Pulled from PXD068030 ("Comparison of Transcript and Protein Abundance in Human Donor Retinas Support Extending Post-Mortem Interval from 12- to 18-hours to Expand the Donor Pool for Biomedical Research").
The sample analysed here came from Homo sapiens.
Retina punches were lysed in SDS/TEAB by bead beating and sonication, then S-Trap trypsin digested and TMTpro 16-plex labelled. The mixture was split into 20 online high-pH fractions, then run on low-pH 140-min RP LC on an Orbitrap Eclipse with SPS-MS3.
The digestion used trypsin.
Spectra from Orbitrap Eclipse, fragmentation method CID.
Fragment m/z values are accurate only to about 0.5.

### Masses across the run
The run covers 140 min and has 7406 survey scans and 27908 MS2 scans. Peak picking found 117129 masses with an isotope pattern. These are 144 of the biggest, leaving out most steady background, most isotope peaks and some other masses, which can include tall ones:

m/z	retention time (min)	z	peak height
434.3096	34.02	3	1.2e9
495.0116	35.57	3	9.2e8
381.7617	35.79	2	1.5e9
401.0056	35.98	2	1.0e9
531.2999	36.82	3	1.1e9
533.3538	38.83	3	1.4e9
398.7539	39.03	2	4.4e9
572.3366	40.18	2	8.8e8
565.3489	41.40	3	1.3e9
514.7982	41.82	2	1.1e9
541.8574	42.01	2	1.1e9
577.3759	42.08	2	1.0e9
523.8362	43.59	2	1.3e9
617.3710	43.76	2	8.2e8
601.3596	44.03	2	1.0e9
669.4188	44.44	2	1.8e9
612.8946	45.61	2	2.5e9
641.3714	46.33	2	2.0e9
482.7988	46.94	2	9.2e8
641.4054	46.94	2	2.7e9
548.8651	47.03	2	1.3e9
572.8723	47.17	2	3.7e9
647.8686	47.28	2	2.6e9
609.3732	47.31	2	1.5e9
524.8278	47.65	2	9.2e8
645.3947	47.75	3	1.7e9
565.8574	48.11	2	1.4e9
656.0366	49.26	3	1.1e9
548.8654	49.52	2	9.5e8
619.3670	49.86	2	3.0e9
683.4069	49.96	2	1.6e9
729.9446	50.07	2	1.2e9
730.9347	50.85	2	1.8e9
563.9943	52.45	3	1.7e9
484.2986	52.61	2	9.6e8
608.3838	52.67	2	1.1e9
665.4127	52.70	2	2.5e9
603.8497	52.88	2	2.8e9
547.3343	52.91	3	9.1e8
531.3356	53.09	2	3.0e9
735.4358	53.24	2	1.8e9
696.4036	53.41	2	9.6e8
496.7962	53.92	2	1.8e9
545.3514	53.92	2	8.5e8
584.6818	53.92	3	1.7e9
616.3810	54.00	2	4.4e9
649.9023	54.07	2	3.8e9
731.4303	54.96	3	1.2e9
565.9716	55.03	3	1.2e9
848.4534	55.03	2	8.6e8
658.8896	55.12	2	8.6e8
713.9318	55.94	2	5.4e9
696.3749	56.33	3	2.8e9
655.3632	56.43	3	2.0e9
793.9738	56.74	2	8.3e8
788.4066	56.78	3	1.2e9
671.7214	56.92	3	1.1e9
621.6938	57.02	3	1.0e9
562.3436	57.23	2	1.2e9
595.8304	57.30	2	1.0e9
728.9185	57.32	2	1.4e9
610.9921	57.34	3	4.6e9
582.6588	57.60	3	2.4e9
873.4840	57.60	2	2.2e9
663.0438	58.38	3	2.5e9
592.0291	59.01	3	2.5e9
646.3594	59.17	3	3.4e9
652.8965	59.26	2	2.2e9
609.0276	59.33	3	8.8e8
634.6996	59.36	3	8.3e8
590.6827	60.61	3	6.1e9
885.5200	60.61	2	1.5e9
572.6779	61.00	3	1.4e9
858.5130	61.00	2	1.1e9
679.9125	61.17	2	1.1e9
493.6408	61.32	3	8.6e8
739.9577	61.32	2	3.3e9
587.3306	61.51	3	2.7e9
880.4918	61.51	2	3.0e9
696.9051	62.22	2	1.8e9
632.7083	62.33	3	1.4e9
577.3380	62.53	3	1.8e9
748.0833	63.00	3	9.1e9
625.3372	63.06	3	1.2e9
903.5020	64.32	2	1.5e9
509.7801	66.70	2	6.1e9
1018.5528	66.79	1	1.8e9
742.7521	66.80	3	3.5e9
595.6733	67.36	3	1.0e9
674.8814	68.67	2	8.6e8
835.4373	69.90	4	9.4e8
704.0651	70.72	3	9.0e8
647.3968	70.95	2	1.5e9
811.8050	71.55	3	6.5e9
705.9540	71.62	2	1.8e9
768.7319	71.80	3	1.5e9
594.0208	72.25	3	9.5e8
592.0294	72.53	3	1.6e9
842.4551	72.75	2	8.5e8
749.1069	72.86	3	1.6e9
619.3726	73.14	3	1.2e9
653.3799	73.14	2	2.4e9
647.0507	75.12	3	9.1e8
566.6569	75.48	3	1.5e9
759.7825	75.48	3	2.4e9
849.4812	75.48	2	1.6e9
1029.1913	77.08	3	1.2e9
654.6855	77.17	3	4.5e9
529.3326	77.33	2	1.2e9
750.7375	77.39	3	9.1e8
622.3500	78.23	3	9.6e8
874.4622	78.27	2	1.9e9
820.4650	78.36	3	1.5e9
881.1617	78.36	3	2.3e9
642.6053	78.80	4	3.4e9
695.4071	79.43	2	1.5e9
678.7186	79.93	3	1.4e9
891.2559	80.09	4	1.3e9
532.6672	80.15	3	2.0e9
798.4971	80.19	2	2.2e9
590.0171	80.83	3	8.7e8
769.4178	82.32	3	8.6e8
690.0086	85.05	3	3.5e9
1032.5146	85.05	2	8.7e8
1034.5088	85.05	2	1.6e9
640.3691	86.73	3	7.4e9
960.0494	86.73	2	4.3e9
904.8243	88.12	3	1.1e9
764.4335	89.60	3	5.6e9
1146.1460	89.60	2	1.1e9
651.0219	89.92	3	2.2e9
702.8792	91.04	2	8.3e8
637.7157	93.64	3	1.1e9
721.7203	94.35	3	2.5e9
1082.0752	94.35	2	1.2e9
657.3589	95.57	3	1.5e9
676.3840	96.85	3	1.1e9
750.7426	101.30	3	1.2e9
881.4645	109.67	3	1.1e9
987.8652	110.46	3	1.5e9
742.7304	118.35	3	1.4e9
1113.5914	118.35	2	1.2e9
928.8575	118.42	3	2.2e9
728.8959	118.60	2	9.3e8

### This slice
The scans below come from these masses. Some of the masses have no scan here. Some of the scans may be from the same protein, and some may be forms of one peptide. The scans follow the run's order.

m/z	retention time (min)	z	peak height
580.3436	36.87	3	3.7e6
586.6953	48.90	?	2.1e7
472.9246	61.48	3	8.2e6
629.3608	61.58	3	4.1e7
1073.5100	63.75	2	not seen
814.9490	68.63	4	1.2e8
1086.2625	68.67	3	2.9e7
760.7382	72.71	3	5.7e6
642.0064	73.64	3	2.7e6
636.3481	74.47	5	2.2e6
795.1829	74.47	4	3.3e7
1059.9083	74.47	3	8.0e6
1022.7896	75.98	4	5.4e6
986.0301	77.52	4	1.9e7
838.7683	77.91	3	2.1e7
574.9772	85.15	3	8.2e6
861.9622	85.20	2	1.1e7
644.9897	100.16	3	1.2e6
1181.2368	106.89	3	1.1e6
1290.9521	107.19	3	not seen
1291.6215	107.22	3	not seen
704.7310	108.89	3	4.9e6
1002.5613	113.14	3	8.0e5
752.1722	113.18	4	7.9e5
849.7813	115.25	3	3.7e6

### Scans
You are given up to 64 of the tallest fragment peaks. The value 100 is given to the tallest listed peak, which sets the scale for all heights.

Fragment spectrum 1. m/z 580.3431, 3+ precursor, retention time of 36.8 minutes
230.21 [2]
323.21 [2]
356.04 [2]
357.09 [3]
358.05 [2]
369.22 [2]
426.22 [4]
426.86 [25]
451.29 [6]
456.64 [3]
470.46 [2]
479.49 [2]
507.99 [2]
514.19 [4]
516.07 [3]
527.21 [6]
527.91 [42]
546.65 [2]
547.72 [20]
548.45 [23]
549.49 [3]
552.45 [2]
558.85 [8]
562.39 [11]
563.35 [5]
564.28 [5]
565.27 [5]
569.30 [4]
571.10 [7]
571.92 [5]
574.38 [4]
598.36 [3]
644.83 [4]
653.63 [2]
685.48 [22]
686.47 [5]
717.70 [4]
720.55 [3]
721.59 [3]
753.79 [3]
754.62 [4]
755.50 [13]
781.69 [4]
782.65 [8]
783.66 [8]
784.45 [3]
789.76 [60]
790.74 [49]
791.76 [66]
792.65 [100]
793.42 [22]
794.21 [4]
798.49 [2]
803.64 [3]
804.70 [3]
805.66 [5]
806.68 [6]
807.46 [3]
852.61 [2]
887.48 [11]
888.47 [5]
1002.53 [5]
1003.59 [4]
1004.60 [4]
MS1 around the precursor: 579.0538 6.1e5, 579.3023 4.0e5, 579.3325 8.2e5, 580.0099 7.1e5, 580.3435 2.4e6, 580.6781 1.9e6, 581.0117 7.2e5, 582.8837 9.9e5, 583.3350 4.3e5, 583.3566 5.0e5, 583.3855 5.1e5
Top candidate: (+304.21)-K(+304.21)DSDSFK(+304.21)
Match confidence: 99%
Also possible: none in contention
Matched peaks: b4^2 = 527.91; b2^2 = 426.86; y3 = 685.48; y5 = 887.48; b5-18^2 = 562.39; y1 = 451.29; y3 iso1 = 686.47; y5 iso1 = 888.47; y6 = 1002.53; y2 = 598.36; b2 = 852.61

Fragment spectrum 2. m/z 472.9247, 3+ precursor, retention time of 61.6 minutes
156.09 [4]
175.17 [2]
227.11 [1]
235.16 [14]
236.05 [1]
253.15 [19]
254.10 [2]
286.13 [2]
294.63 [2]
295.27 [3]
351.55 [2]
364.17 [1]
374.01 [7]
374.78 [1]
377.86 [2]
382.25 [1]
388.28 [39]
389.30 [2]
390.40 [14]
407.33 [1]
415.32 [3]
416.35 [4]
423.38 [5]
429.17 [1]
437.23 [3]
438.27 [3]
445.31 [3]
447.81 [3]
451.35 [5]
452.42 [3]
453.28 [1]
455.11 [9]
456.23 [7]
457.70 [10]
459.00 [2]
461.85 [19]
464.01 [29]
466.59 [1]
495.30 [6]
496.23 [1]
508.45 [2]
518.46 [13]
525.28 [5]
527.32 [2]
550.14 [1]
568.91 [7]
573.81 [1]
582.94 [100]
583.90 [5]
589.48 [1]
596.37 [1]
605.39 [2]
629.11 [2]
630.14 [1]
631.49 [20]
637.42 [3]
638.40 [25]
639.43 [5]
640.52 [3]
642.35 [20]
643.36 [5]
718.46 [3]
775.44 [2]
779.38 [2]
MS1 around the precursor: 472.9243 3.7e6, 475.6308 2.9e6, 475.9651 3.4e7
Top candidate: (+304.21)-GYLHFLEPH
Match confidence: 99%
Also possible: none in contention
Matched peaks: b7^2 = 582.94; b4^2 = 388.28; b3 = 638.40; b8^2 = 631.49; y5 = 642.35; y2 = 253.15; b5^2 = 461.85; y6^2 = 390.40; y2-18 = 235.16; b6^2 = 518.46; y4 = 495.30; b2 = 525.28; b3 iso1 = 639.43; y5 iso1 = 643.36; y1 = 156.09; b4 = 775.44; y6 = 779.38; y4 iso1 = 496.23

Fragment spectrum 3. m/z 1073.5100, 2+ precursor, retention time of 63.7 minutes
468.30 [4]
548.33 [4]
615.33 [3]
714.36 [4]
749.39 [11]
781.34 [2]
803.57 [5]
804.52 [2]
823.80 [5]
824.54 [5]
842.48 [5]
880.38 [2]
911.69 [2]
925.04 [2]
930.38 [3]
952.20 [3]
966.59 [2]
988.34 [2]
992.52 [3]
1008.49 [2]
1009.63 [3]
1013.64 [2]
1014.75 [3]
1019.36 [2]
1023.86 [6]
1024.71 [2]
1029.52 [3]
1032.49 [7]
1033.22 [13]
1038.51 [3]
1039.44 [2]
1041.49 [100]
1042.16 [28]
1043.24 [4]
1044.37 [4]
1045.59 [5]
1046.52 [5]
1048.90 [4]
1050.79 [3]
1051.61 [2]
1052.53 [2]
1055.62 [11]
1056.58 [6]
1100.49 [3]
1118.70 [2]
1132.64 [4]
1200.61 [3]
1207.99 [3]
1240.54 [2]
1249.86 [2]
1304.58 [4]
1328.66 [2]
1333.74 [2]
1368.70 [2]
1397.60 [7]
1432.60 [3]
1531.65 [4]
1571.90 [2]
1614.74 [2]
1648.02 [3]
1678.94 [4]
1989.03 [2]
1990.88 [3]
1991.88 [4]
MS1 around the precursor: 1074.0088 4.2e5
Top candidate: (+304.21)-YFVQGM(+15.99)GYMPSASMTR
Match confidence: 99%
Also possible: none in contention
Matched peaks: y7 = 749.39; b9 = 1397.60; b6 = 1046.52; b4 = 842.48; b4-18 = 824.54; y5-17 = 548.33; y12 = 1304.58; b1 = 468.30; b3 = 714.36; y14 = 1531.65; b2 = 615.33; y13 = 1432.60; y10 = 1100.49; b6-17 = 1029.52; y8 = 880.38

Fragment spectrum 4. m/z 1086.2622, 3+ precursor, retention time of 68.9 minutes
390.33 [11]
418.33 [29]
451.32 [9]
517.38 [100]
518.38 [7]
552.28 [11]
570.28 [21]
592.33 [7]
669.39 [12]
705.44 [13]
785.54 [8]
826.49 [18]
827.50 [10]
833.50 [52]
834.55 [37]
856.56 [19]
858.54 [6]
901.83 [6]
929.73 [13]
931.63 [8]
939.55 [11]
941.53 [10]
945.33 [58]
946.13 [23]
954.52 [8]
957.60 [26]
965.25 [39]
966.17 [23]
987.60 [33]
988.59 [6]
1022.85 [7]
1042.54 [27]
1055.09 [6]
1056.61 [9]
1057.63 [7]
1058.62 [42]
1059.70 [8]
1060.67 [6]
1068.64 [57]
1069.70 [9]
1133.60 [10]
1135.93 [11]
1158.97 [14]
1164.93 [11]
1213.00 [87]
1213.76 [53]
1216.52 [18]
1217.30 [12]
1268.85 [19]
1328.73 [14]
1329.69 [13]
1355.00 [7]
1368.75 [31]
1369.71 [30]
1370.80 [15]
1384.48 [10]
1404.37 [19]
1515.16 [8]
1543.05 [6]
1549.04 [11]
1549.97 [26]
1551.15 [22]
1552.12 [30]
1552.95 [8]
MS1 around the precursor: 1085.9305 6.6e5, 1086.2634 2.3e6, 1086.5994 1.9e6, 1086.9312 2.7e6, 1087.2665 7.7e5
Top candidate: (+304.21)-SVTLQPGPEDAGK(+304.21)PC(+57.02)GIDFEVK(+304.21)
Match confidence: 99%
Also possible: none in contention
Matched peaks: y17^2 = 1213.00; b13^2 = 945.33; b5 = 833.50; y12^2 = 965.25; b7 = 987.60; y9 = 1368.75; y9 iso1 = 1369.71; b18^2 = 1216.52; y4 = 826.49; b10 = 1328.73; b17^2 = 1158.97; y11^2 = 929.73; b4 = 705.44; b10 iso1 = 1329.69; y15^2 = 1135.93; y4 iso1 = 827.50; y5 = 941.53; y1 = 451.32; a8 = 1056.61; b3 = 592.33; y13^2 = 1022.85; b7 iso1 = 988.59

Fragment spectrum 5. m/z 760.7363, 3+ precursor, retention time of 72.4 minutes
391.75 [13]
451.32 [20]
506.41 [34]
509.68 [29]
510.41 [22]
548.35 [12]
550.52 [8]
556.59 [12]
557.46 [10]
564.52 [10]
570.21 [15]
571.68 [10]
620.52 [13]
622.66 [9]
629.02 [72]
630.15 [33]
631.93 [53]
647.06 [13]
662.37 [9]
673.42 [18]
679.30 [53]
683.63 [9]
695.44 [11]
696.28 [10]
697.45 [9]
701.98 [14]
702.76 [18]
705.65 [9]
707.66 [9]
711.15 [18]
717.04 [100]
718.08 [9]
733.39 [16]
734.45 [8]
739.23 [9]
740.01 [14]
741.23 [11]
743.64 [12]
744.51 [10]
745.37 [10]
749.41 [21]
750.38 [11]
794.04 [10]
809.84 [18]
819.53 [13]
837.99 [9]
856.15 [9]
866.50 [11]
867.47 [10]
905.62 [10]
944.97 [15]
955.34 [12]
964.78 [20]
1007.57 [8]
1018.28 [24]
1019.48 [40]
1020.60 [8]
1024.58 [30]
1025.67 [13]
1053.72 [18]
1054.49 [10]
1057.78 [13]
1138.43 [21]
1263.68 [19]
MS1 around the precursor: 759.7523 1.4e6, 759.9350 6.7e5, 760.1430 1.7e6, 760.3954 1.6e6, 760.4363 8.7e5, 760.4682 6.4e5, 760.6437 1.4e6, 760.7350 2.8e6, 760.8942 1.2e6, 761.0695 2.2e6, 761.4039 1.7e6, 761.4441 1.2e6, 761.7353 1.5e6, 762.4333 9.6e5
Top candidate: (+304.21)-QHIVNDMNPGNLHLFIN
Match confidence: 99%
Also possible: none in contention
Matched peaks: b16^3 = 717.04; b8^2 = 629.02; b15^3 = 679.30; y4 or b6^2 = 506.41; y9 = 1024.58; b15^2 = 1018.28; y10 = 1138.43; b2 = 570.21; y9 iso1 = 1025.67; b4^2 = 391.75; b12^2 = 819.53; y15^2 = 856.15

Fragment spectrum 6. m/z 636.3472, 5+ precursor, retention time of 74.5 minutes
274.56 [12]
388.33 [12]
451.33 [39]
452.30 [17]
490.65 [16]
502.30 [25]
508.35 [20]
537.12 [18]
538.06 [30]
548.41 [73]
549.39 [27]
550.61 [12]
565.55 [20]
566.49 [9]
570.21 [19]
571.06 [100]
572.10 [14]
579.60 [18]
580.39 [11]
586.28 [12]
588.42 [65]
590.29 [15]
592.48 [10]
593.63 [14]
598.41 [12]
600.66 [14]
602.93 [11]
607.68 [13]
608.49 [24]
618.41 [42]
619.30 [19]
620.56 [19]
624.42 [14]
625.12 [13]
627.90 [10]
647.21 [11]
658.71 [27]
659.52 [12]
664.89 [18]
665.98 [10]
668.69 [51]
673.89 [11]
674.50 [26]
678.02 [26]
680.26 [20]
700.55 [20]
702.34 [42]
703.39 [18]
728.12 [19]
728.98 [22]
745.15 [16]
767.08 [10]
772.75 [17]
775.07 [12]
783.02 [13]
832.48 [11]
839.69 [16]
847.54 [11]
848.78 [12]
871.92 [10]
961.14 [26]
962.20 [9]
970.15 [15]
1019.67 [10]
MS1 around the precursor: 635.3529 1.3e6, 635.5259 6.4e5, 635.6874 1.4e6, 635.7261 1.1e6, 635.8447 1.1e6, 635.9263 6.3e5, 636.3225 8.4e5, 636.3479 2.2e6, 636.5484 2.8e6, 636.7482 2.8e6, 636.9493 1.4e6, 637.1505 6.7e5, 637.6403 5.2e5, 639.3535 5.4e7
Top candidate: (+304.21)-DGLLENQTPEFFQDVC(+57.02)K(+304.21)PK(+304.21)
Match confidence: 99%
Also possible: none in contention
Matched peaks: y4^2 = 571.06; y2 = 548.41; b8^2 = 588.42; y11^3 = 668.69; y12^3 = 702.34; y1 = 451.33; b7^2 = 538.06; y2 iso1 = 549.39; y5^2 = 620.56; b14^2 = 970.15; b3 = 590.29; b11^2 = 775.07; b12^2 = 848.78; b5 = 832.48; b15^2 = 1019.67

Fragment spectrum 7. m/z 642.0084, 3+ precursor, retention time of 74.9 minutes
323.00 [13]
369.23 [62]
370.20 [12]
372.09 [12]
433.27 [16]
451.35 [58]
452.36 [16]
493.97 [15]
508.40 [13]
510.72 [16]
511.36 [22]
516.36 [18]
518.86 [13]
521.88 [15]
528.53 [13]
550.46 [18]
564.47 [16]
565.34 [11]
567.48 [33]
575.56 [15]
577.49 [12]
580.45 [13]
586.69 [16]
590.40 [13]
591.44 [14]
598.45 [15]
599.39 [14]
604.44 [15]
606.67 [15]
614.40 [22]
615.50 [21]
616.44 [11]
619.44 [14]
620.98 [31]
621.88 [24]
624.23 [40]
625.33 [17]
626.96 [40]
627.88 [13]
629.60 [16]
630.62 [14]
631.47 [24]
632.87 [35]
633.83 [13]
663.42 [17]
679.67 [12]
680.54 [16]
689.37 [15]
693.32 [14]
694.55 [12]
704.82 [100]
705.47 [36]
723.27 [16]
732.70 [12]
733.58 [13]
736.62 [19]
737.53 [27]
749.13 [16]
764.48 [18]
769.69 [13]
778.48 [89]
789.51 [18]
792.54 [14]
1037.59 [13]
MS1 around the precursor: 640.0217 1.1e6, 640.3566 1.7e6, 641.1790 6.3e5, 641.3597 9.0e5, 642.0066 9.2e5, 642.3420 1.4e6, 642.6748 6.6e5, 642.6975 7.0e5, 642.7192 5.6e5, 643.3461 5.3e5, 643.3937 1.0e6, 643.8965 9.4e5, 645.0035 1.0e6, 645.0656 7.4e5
Top candidate: (+304.21)-QPNVQDFQFFPPR
Match confidence: 65%
Also possible: none in contention
Matched peaks: b9^2 = 704.82; b10^2 = 778.48; y3 = 369.23; b7^2 = 567.48; b8^2 = 631.47; y4 = 516.36; y5 = 663.42; b1 = 433.27; b6^2 = 493.97; y9^2 = 591.44; y3 iso1 = 370.20

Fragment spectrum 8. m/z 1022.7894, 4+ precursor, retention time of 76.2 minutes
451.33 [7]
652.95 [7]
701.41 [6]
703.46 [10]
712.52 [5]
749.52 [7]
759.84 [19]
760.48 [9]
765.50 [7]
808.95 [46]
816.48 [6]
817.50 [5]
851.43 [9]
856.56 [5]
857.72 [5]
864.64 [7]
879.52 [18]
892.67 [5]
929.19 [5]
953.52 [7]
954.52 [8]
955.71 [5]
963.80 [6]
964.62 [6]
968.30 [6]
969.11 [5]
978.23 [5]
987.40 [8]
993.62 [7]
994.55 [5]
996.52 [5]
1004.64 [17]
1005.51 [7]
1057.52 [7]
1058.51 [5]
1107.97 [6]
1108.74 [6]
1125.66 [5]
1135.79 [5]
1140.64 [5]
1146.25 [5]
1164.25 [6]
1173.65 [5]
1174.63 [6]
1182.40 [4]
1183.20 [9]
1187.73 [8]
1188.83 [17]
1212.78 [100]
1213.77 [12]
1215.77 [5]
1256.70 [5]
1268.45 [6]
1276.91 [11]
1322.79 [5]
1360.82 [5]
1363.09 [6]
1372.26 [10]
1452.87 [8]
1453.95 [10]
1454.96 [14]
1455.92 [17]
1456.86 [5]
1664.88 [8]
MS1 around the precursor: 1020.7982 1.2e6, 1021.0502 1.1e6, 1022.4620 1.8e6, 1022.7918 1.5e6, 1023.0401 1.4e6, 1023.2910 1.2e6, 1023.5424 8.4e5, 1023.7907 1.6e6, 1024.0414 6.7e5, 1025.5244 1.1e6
Against scan 4, this peptide measures about 831.36 Da heavier. Shared peaks include that scan's y1 and y17^2. Moved by the same mass, divided by the ion's charge: that scan's b5 to 1664.88 (b12 here), b13^2 to 1360.82 (b20^2 here).
Top candidate: (+304.21)-M(+15.99)VTNLPC(+57.02)SVTLQPGPEDAGK(+304.21)PC(+57.02)GIDFEVK(+304.21)
Match confidence: 90%
Also possible: none in contention
Matched peaks: y17^2 = 1212.78; y17^3 = 808.95; b5 = 879.52; y18^2 = 1276.91; a5 or y18^3 = 851.43; b12 = 1664.88; y1 = 451.33; y16^2 = 1164.25; b20^2 = 1360.82; b9 = 1322.79

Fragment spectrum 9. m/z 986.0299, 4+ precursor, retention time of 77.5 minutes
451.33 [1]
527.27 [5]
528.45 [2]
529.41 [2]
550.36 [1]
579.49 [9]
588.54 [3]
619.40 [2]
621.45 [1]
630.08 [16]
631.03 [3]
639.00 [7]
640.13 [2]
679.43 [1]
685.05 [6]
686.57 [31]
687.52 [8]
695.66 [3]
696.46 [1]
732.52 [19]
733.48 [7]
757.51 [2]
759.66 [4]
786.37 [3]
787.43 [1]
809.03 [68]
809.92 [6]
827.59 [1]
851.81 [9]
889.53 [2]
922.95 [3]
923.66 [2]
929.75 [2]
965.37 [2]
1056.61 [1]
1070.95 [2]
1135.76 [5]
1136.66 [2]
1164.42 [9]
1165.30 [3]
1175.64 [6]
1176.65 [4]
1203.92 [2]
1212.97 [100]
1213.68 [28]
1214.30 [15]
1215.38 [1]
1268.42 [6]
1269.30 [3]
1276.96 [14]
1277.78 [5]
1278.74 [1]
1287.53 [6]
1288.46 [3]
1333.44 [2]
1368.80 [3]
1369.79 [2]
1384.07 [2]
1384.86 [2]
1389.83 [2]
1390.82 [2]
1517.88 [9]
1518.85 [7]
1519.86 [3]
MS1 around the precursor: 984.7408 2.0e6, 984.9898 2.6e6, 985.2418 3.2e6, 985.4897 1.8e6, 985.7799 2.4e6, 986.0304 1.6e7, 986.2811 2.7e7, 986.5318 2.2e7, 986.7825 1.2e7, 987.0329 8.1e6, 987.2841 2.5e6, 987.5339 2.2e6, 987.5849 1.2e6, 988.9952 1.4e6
Against scan 4, this peptide measures about 684.33 Da heavier. Recurring here: that scan's y9, y15^2 and y17^2. Moved by the same mass, divided by the ion's charge: that scan's b4 to 1389.83 (b10 here), b5 to 1517.88 (b11 here), b13^2 to 1287.53 (b19^2 here).
Top candidate: (+304.21)-VTNLPC(+57.02)SVTLQPGPEDAGK(+304.21)PC(+57.02)GIDFEVK(+304.21)
Match confidence: 99%
Also possible: none in contention
Matched peaks: y17^2 = 1212.97; y17^3 = 809.03; b4 = 732.52; b9-18^2 = 630.08; y18^2 = 1276.96; y16^2 = 1164.42; b11 = 1517.88; y18^3 = 851.81; b11 iso1 = 1518.85; b4 iso1 = 733.48; b19^2 = 1287.53; b8 = 1175.64; y9^2 = 685.05; y15^2 = 1135.76; b8 iso1 = 1176.65; y9 = 1368.80; b10 = 1389.83; y20^2 = 1384.07; y9 iso1 = 1369.79; y19^2 = 1333.44; b10 iso1 = 1390.82

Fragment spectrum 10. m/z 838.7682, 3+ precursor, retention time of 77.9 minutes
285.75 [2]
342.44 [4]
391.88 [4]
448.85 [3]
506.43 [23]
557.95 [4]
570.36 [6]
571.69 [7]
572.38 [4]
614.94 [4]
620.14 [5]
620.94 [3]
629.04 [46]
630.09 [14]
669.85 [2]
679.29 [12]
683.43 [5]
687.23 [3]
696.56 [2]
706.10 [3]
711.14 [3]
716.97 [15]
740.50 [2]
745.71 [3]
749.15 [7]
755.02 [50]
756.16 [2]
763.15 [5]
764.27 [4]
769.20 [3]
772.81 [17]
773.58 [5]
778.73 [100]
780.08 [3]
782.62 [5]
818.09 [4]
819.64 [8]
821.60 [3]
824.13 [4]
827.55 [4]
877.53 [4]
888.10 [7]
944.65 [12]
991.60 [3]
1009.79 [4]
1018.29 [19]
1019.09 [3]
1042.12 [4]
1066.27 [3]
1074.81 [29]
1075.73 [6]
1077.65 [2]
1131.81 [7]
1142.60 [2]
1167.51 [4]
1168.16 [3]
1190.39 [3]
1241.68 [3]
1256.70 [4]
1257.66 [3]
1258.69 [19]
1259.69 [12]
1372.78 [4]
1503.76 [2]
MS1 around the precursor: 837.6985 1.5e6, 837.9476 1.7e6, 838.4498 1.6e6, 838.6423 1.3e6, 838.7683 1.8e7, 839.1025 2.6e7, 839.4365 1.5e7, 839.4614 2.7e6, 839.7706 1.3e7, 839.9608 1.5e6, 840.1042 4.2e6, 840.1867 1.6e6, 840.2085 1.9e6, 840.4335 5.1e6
Compared with scan 5, this peptide measures about 234.10 Da heavier. Shared peaks include that scan's b2, b4^2, b8^2, b12^2, b15^2, b15^3 and b16^3. Moved by the same mass: that scan's y9 to 1258.69 (y11 here), y10 to 1372.78 (y12 here).
Top candidate: (+304.21)-QHIVNDMNPGNLHLFINAY
Match confidence: 99%
Also possible: none in contention
Matched peaks: b18^3 = 778.73; b17^3 = 755.02; b8^2 = 629.04; b16^2 = 1074.81; b6^2 = 506.43; b15^2 = 1018.29; y11 = 1258.69; b18-18^3 or b18-17^3 = 772.81; b16^3 = 716.97; b15^3 = 679.29; b14^2 = 944.65; y11 iso1 = 1259.69; b12^2 = 819.64; b13^2 = 888.10; b17^2 = 1131.81; b2 = 570.36; b3 = 683.43; b11^2 = 763.15; b4 = 782.62; y7 = 877.53; b8 = 1256.70; y12 = 1372.78; b4^2 = 391.88; b10^2 = 706.10; b5^2 = 448.85; b8 iso1 = 1257.66; y13 = 1503.76; b2^2 = 285.75; b7 = 1142.60; y6 = 740.50

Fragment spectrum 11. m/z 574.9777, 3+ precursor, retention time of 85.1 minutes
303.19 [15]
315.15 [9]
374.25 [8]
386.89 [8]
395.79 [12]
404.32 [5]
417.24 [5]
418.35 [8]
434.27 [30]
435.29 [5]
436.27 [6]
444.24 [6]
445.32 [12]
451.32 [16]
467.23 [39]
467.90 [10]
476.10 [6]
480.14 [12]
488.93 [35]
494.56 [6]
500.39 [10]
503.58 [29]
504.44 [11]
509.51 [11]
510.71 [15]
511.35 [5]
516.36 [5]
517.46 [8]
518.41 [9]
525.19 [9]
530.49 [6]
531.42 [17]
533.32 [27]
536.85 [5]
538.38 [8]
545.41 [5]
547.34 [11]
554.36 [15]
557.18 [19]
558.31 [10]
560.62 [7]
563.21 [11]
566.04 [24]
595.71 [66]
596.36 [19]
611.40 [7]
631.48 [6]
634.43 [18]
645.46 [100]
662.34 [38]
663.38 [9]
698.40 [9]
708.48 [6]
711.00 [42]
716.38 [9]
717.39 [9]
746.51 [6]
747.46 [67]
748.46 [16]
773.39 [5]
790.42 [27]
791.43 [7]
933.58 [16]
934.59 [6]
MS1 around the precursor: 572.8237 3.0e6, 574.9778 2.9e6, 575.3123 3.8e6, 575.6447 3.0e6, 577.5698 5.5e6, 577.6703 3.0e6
Top candidate: (+304.21)-VTEIWQEVMQR
Match confidence: 99%
Also possible: none in contention
Matched peaks: b8^2 = 645.46; b4 = 747.46; b7^2 = 595.71; b9^2 = 711.00; b5^2 = 467.23; y5 = 662.34; y7^2 = 488.93; y3 = 434.27; y6 = 790.42; y4 = 533.32; b3 = 634.43; b6^2 = 531.42; b5 = 933.58; b4 iso1 = 748.46; y2 = 303.19; y6^2 = 395.79; y5 iso1 = 663.38; y6 iso1 = 791.43; b5 iso1 = 934.59; y6-17 = 773.39; y4-17 = 516.36; y8^2 = 545.41; b1 = 404.32; y3-17 = 417.24; y3 iso1 = 435.29

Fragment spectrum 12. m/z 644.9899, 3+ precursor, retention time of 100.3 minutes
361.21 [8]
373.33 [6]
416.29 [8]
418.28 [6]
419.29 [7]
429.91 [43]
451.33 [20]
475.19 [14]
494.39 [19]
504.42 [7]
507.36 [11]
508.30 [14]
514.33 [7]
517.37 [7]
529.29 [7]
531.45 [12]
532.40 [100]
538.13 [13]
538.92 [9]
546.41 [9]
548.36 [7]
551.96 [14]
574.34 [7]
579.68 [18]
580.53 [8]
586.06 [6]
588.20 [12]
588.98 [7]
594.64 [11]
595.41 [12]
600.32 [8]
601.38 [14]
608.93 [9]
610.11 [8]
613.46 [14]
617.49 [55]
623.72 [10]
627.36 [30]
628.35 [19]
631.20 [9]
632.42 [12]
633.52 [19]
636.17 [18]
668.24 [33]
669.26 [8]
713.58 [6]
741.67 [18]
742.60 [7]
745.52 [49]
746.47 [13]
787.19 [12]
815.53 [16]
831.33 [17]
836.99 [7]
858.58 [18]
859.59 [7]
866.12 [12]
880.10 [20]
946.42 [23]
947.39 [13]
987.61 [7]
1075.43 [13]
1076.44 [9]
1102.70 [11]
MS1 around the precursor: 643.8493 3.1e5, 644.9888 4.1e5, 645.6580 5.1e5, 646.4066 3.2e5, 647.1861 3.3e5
Top candidate: (+304.21)-VLDILEDYC(+57.02)M(+15.99)WR
Match confidence: 99%
Also possible: none in contention
Matched peaks: b4 = 745.52; b5^2 = 429.91; y4 = 668.24; y6 = 946.42; b11^2 = 880.10; b6^2 = 494.39; b8^2 = 633.52; b5 = 858.58; y5 = 831.33; y3 = 508.30; b7^2 = 551.96; y7^2 = 538.13; b4 iso1 = 746.47; y7 = 1075.43; y6 iso1 = 947.39; b10^2 = 787.19; b3 = 632.42; b7 = 1102.70; y8^2 = 594.64; y7 iso1 = 1076.44; y2 = 361.21; y5^2 = 416.29; y4 iso1 = 669.26; b6 = 987.61; b5 iso1 = 859.59; b2 = 517.37; y7-18^2 = 529.29; b9^2 = 713.58

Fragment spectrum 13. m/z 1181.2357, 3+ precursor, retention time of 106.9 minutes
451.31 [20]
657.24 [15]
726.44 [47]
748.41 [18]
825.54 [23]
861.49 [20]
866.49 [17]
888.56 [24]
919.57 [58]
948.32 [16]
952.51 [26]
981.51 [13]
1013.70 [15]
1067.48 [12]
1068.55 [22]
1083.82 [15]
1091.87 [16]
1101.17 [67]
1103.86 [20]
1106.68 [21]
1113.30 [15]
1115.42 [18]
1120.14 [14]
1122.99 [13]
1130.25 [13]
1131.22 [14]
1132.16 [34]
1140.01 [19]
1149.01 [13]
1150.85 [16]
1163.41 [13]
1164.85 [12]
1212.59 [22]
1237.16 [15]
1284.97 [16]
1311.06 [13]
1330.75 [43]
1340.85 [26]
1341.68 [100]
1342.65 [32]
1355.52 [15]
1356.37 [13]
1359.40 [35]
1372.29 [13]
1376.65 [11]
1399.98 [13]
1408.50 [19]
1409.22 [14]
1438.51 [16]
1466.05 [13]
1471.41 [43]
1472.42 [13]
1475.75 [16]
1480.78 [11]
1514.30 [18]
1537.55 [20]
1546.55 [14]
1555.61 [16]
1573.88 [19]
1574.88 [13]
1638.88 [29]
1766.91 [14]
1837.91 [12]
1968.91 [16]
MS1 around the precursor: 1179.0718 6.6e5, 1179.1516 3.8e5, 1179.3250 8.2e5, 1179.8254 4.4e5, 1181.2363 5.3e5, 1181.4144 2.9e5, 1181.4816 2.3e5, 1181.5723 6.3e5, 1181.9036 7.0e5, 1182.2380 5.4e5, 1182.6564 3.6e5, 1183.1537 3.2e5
Top candidate: (+304.21)-QWEISDDYPSLQAMGWFN(+0.98)NEVGSMK(+304.21)
Match confidence: 85%
Also possible: (+304.21)-QWEISDDYPSLQAMGWFNN(+0.98)EVGSMK(+304.21) (10%)
Matched peaks (first sequence): b8 = 1341.68; y17^2 = 1101.17; b13^2 = 919.57; y4 = 726.44; y9 = 1330.75; b20^2 = 1359.40; b8 iso1 = 1342.65; b11 = 1638.88; y14^2 = 952.51; y13^2 = 888.56; y5 = 825.54; y7 = 1068.55; b16^2 = 1106.68; b4 = 861.49; y1 = 451.31; y11 = 1573.88; b3 = 748.41; b14 = 1968.91; y24^2 = 1555.61; b15^2 = 1013.70; b24^2 or y24-18^2 = 1546.55; b12 = 1766.91; y11 iso1 = 1574.88; b13 = 1837.91; b23^2 = 1480.78

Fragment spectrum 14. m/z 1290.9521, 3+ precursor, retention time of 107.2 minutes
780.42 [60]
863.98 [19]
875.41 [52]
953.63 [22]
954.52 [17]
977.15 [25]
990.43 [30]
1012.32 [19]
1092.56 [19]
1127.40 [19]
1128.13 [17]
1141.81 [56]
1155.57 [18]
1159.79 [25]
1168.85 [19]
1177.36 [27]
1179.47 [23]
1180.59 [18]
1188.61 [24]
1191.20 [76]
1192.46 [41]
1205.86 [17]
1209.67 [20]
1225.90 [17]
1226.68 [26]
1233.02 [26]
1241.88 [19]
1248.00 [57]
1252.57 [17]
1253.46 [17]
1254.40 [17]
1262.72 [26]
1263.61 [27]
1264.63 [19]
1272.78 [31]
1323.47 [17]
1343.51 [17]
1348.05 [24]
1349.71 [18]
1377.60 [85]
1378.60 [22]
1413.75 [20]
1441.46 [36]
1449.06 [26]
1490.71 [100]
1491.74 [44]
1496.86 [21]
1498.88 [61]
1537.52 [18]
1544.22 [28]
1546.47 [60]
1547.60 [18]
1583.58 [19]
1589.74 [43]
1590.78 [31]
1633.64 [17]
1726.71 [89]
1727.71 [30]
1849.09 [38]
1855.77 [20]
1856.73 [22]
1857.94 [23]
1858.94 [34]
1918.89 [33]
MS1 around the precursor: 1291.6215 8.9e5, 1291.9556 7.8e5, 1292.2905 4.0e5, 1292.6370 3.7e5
Top candidate: (+304.21)-DSC(+57.02)LPSQGLSFSYGDILHVINASDDEWWQAR
Match confidence: 99%
Also possible: none in contention
Matched peaks: y12 = 1490.71; y14 = 1726.71; y11 = 1377.60; b19^2 = 1191.20; b25^2 = 1498.88; b4 = 780.42; y27^2 = 1546.47; b20^2 = 1248.00; b18^2 = 1141.81; y6 = 875.41; y12 iso1 = 1491.74; y13 = 1589.74; y9 = 1192.46; b30^2 = 1849.09; b24^2 = 1441.46; b15 = 1918.89; y13 iso1 = 1590.78; y7 = 990.43; y14 iso1 = 1727.71; y10 = 1263.61; b9 = 1262.72; y16^2 = 977.15; y11 iso1 = 1378.60; b11 = 1496.86; y10 iso1 = 1264.63; y14^2 = 863.98; b7 = 1092.56; b10 = 1349.71; y21-18^2 = 1252.57

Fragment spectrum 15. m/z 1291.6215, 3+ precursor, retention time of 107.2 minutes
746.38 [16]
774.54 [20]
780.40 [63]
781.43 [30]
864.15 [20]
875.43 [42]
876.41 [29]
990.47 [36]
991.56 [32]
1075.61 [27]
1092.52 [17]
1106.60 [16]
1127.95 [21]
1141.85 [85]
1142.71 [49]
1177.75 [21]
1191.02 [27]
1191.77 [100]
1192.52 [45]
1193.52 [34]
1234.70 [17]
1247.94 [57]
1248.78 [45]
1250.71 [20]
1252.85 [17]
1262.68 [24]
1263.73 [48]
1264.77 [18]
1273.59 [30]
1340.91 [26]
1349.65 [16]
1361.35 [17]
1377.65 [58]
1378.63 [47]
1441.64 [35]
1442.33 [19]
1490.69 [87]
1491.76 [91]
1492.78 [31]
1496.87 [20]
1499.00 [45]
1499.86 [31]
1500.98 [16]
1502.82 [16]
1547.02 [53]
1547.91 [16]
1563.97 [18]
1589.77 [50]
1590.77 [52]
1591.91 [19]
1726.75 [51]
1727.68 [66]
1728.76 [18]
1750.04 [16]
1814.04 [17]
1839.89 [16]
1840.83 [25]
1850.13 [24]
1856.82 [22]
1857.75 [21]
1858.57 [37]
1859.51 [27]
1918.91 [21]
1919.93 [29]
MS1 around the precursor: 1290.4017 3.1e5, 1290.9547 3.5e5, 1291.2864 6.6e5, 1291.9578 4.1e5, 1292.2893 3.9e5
Top candidate: (+304.21)-DSC(+57.02)LPSQGLSFSYGDILHVINASDDEWWQAR at M+2
Match confidence: 85%
Also possible: (+304.21)-DSC(+57.02)LPSQGLSFSYGDILHVIN(+0.98)ASDDEWWQAR at M+1 (10%)
Matched peaks (first sequence): y12 iso1 = 1491.76; y12 = 1490.69; b18^2 = 1141.85; y14 iso1 = 1727.68; b4 = 780.40; y11 = 1377.65; b20^2 = 1247.94; y13 iso1 = 1590.77; y14 = 1726.75; y13 = 1589.77; y10 = 1263.73; y11 iso1 = 1378.63; b25^2 = 1499.00; y9 = 1192.52; y6 = 875.43; y7 = 990.47; b24^2 = 1441.64; y9 iso1 = 1193.52; b4 iso1 = 781.43; y6 iso1 = 876.41; b15 iso1 = 1919.93; b19^2 = 1191.02; b7-17 = 1075.61; b9 = 1262.68; b15 = 1918.91; y14^2 = 864.15; b11 = 1496.87; y10 iso1 = 1264.77; b7 = 1092.52; y21-18^2 = 1252.85; a9 = 1234.70; b10 = 1349.65; y15 = 1839.89; y5 = 746.38

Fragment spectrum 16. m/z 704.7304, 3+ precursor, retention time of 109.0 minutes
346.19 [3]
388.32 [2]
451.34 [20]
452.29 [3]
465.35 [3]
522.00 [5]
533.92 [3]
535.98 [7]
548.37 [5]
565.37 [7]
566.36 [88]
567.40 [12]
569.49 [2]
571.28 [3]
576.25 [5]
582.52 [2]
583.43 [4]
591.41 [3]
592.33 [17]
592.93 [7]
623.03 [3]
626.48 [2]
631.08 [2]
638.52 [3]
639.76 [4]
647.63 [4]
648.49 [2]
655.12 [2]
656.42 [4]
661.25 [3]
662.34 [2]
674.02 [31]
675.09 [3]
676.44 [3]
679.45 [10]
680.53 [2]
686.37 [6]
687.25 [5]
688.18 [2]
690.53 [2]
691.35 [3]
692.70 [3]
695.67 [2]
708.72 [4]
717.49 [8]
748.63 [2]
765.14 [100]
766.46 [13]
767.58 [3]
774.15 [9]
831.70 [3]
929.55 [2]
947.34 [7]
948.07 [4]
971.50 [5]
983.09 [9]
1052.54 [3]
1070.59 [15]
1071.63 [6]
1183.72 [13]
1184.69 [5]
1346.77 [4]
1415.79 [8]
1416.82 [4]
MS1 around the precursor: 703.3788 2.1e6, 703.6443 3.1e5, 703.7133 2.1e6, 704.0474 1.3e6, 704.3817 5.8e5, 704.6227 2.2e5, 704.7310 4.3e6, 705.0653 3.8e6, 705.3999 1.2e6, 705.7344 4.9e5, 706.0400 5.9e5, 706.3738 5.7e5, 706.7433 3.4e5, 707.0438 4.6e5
Top candidate: ISVDQITDVVLYSLDK(+304.21)
Match confidence: 99%
Also possible: none in contention
Matched peaks: b14-18^2 = 765.14; y2 = 566.36; b12^2 = 674.02; y1 = 451.34; b11^2 = 592.33; b10 = 1070.59; y4 = 766.46; b11 = 1183.72; y2 iso1 = 567.40; y3 = 679.45; b14^2 = 774.15; b13-18 = 1415.79; b13^2 = 717.49; b10^2 = 535.98; b10 iso1 = 1071.63; y2-18 = 548.37; b9 = 971.50; b11 iso1 = 1184.69; b12 = 1346.77; b6 = 656.42; b13-18 iso1 = 1416.82; y5^2 = 465.35; y4 iso1 = 767.58; y1 iso1 = 452.29; b10-18 = 1052.54; y5 = 929.55; y3 iso1 = 680.53

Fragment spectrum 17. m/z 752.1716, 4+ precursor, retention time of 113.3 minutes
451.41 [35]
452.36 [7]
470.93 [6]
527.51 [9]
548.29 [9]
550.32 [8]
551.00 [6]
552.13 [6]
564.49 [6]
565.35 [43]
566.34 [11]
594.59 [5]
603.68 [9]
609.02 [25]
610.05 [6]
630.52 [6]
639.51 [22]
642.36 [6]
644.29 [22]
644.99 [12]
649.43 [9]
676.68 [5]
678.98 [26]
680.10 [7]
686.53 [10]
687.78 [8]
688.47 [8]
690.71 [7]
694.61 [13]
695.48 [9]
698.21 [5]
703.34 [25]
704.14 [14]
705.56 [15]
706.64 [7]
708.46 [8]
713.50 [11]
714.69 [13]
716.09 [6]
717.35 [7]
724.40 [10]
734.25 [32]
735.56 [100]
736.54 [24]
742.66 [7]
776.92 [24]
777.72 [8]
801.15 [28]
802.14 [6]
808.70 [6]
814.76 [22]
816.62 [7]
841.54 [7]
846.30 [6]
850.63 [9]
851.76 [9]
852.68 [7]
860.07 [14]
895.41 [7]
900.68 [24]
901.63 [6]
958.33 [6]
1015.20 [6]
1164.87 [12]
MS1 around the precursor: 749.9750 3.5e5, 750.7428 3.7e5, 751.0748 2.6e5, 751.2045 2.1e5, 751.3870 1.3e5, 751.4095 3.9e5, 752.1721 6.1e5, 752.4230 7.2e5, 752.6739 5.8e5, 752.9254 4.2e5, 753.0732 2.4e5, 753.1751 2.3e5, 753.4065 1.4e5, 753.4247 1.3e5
Top candidate: (+304.21)-ASELPVSEVASILQADLQN(+0.98)GLNK(+304.21)
Match confidence: 85%
Also possible: (+304.21)-ASELPVSEVASILQADLQNGLN(+0.98)K(+304.21) (5%)
Matched peaks (first sequence): y4 = 735.56; y2 = 565.35; y1 = 451.41; b13^2 = 801.15; b11-18^2 = 678.98; b15^2 = 900.68; y4 iso1 = 736.54; y9^2 = 639.51; b4 = 705.56; y13^2 = 860.07; b20^2 = 1164.87; y2 iso1 = 566.34; y5 = 850.63; b4 iso1 = 706.64; y1 iso1 = 452.36; y12^2 = 816.62; a3 = 564.49; b16^2 = 958.33

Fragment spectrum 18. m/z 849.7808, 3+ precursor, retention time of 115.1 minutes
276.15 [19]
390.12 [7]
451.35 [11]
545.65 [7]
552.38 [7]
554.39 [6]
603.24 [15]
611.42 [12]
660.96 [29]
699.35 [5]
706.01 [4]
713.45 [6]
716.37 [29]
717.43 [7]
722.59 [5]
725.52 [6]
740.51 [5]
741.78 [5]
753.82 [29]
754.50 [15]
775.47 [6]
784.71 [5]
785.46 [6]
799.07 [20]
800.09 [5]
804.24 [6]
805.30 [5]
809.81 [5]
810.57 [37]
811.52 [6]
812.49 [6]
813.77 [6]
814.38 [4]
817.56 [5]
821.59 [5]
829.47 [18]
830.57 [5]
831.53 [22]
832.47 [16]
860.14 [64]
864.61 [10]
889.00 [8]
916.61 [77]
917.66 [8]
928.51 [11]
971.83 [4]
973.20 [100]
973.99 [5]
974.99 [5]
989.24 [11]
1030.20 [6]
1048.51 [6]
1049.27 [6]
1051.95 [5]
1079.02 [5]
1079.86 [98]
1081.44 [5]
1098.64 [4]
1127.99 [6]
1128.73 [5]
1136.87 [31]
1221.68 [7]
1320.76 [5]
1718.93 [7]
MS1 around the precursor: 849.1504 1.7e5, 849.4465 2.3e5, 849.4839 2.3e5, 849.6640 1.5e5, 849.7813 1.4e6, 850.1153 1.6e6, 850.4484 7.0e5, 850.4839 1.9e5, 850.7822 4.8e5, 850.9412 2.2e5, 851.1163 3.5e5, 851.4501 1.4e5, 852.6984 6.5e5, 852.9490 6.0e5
Top candidate: (+304.21)-FALNNPEMVEGLVLINVNPC(+57.02)
Match confidence: 90%
Also possible: none in contention
Matched peaks: b15^2 = 973.20; b17^2 = 1079.86; b14^2 = 916.61; b13^2 = 860.14; b12^2 = 810.57; b18^2 = 1136.87; b9^2 = 660.96; y6 = 716.37; b11^2 = 753.82; y2 = 276.15; y7 = 829.47; y5 = 603.24; b8^2 = 611.42; y8 = 928.51; b5 = 864.61; y3 = 390.12; b13 = 1718.93; y6 iso1 = 717.43; b8 = 1221.68; y7-17 = 812.49; b10^2 = 725.52; b16^2 = 1030.20; b9 = 1320.76; y6-17 = 699.35; y7 iso1 = 830.57; y10 = 1098.64

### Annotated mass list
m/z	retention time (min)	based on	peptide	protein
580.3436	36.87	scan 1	(+304.21)-K(+304.21)DSDSFK(+304.21)	ITGB1
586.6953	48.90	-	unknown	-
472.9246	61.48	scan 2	(+304.21)-GYLHFLEPH	KIF1A
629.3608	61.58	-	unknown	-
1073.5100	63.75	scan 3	(+304.21)-YFVQGM(+15.99)GYMPSASMTR	NDRG1
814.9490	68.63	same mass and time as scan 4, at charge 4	(+304.21)-SVTLQPGPEDAGK(+304.21)PC(+57.02)GIDFEVK(+304.21)	ARR3
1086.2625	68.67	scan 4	(+304.21)-SVTLQPGPEDAGK(+304.21)PC(+57.02)GIDFEVK(+304.21)	ARR3
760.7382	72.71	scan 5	(+304.21)-QHIVNDMNPGNLHLFIN	NDRG1
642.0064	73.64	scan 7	(+304.21)-QPNVQDFQFFPPR (uncertain)	SMARCA5 (or a close relative), if the peptide is right
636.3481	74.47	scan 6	(+304.21)-DGLLENQTPEFFQDVC(+57.02)K(+304.21)PK(+304.21)	FASN
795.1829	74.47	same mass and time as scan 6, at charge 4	(+304.21)-DGLLENQTPEFFQDVC(+57.02)K(+304.21)PK(+304.21)	FASN
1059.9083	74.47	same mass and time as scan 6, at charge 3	(+304.21)-DGLLENQTPEFFQDVC(+57.02)K(+304.21)PK(+304.21)	FASN
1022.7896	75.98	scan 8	(+304.21)-M(+15.99)VTNLPC(+57.02)SVTLQPGPEDAGK(+304.21)PC(+57.02)GIDFEVK(+304.21)	ARR3
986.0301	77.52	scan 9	(+304.21)-VTNLPC(+57.02)SVTLQPGPEDAGK(+304.21)PC(+57.02)GIDFEVK(+304.21)	ARR3
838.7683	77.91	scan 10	(+304.21)-QHIVNDMNPGNLHLFINAY	NDRG1
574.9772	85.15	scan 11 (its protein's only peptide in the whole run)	(+304.21)-VTEIWQEVMQR	SOD3 (rests on one peptide)
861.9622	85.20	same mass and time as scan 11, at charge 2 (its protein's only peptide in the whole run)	(+304.21)-VTEIWQEVMQR	SOD3 (rests on one peptide)
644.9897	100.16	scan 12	(+304.21)-VLDILEDYC(+57.02)M(+15.99)WR	SMARCA5
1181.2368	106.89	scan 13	(+304.21)-QWEISDDYPSLQAMGWFN(+0.98)NEVGSMK(+304.21) (site uncertain)	CRYBA1
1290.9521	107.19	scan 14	(+304.21)-DSC(+57.02)LPSQGLSFSYGDILHVINASDDEWWQAR	DLG3
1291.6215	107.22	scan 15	(+304.21)-DSC(+57.02)LPSQGLSFSYGDILHVINASDDEWWQAR at M+2	DLG3
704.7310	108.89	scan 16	ISVDQITDVVLYSLDK(+304.21)	ARR3
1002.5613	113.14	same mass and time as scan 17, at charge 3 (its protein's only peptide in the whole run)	(+304.21)-ASELPVSEVASILQADLQN(+0.98)GLNK(+304.21) (site uncertain)	ATP2C1 (rests on one peptide)
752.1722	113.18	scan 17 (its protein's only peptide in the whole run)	(+304.21)-ASELPVSEVASILQADLQN(+0.98)GLNK(+304.21) (site uncertain)	ATP2C1 (rests on one peptide)
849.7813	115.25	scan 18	(+304.21)-FALNNPEMVEGLVLINVNPC(+57.02)	NDRG1

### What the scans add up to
- Scans 3, 5, 10 and 18: 4 peptides of Protein NDRG1 (NDRG1, Q92597). These scans cover residues 149-168, 213-231 and 307-322 of its 394 residues.
- Scans 4, 8, 9 and 16: 4 peptides of Arrestin-C (ARR3, P36575). These scans cover residues 116-144 and 230-245 of its 388 residues.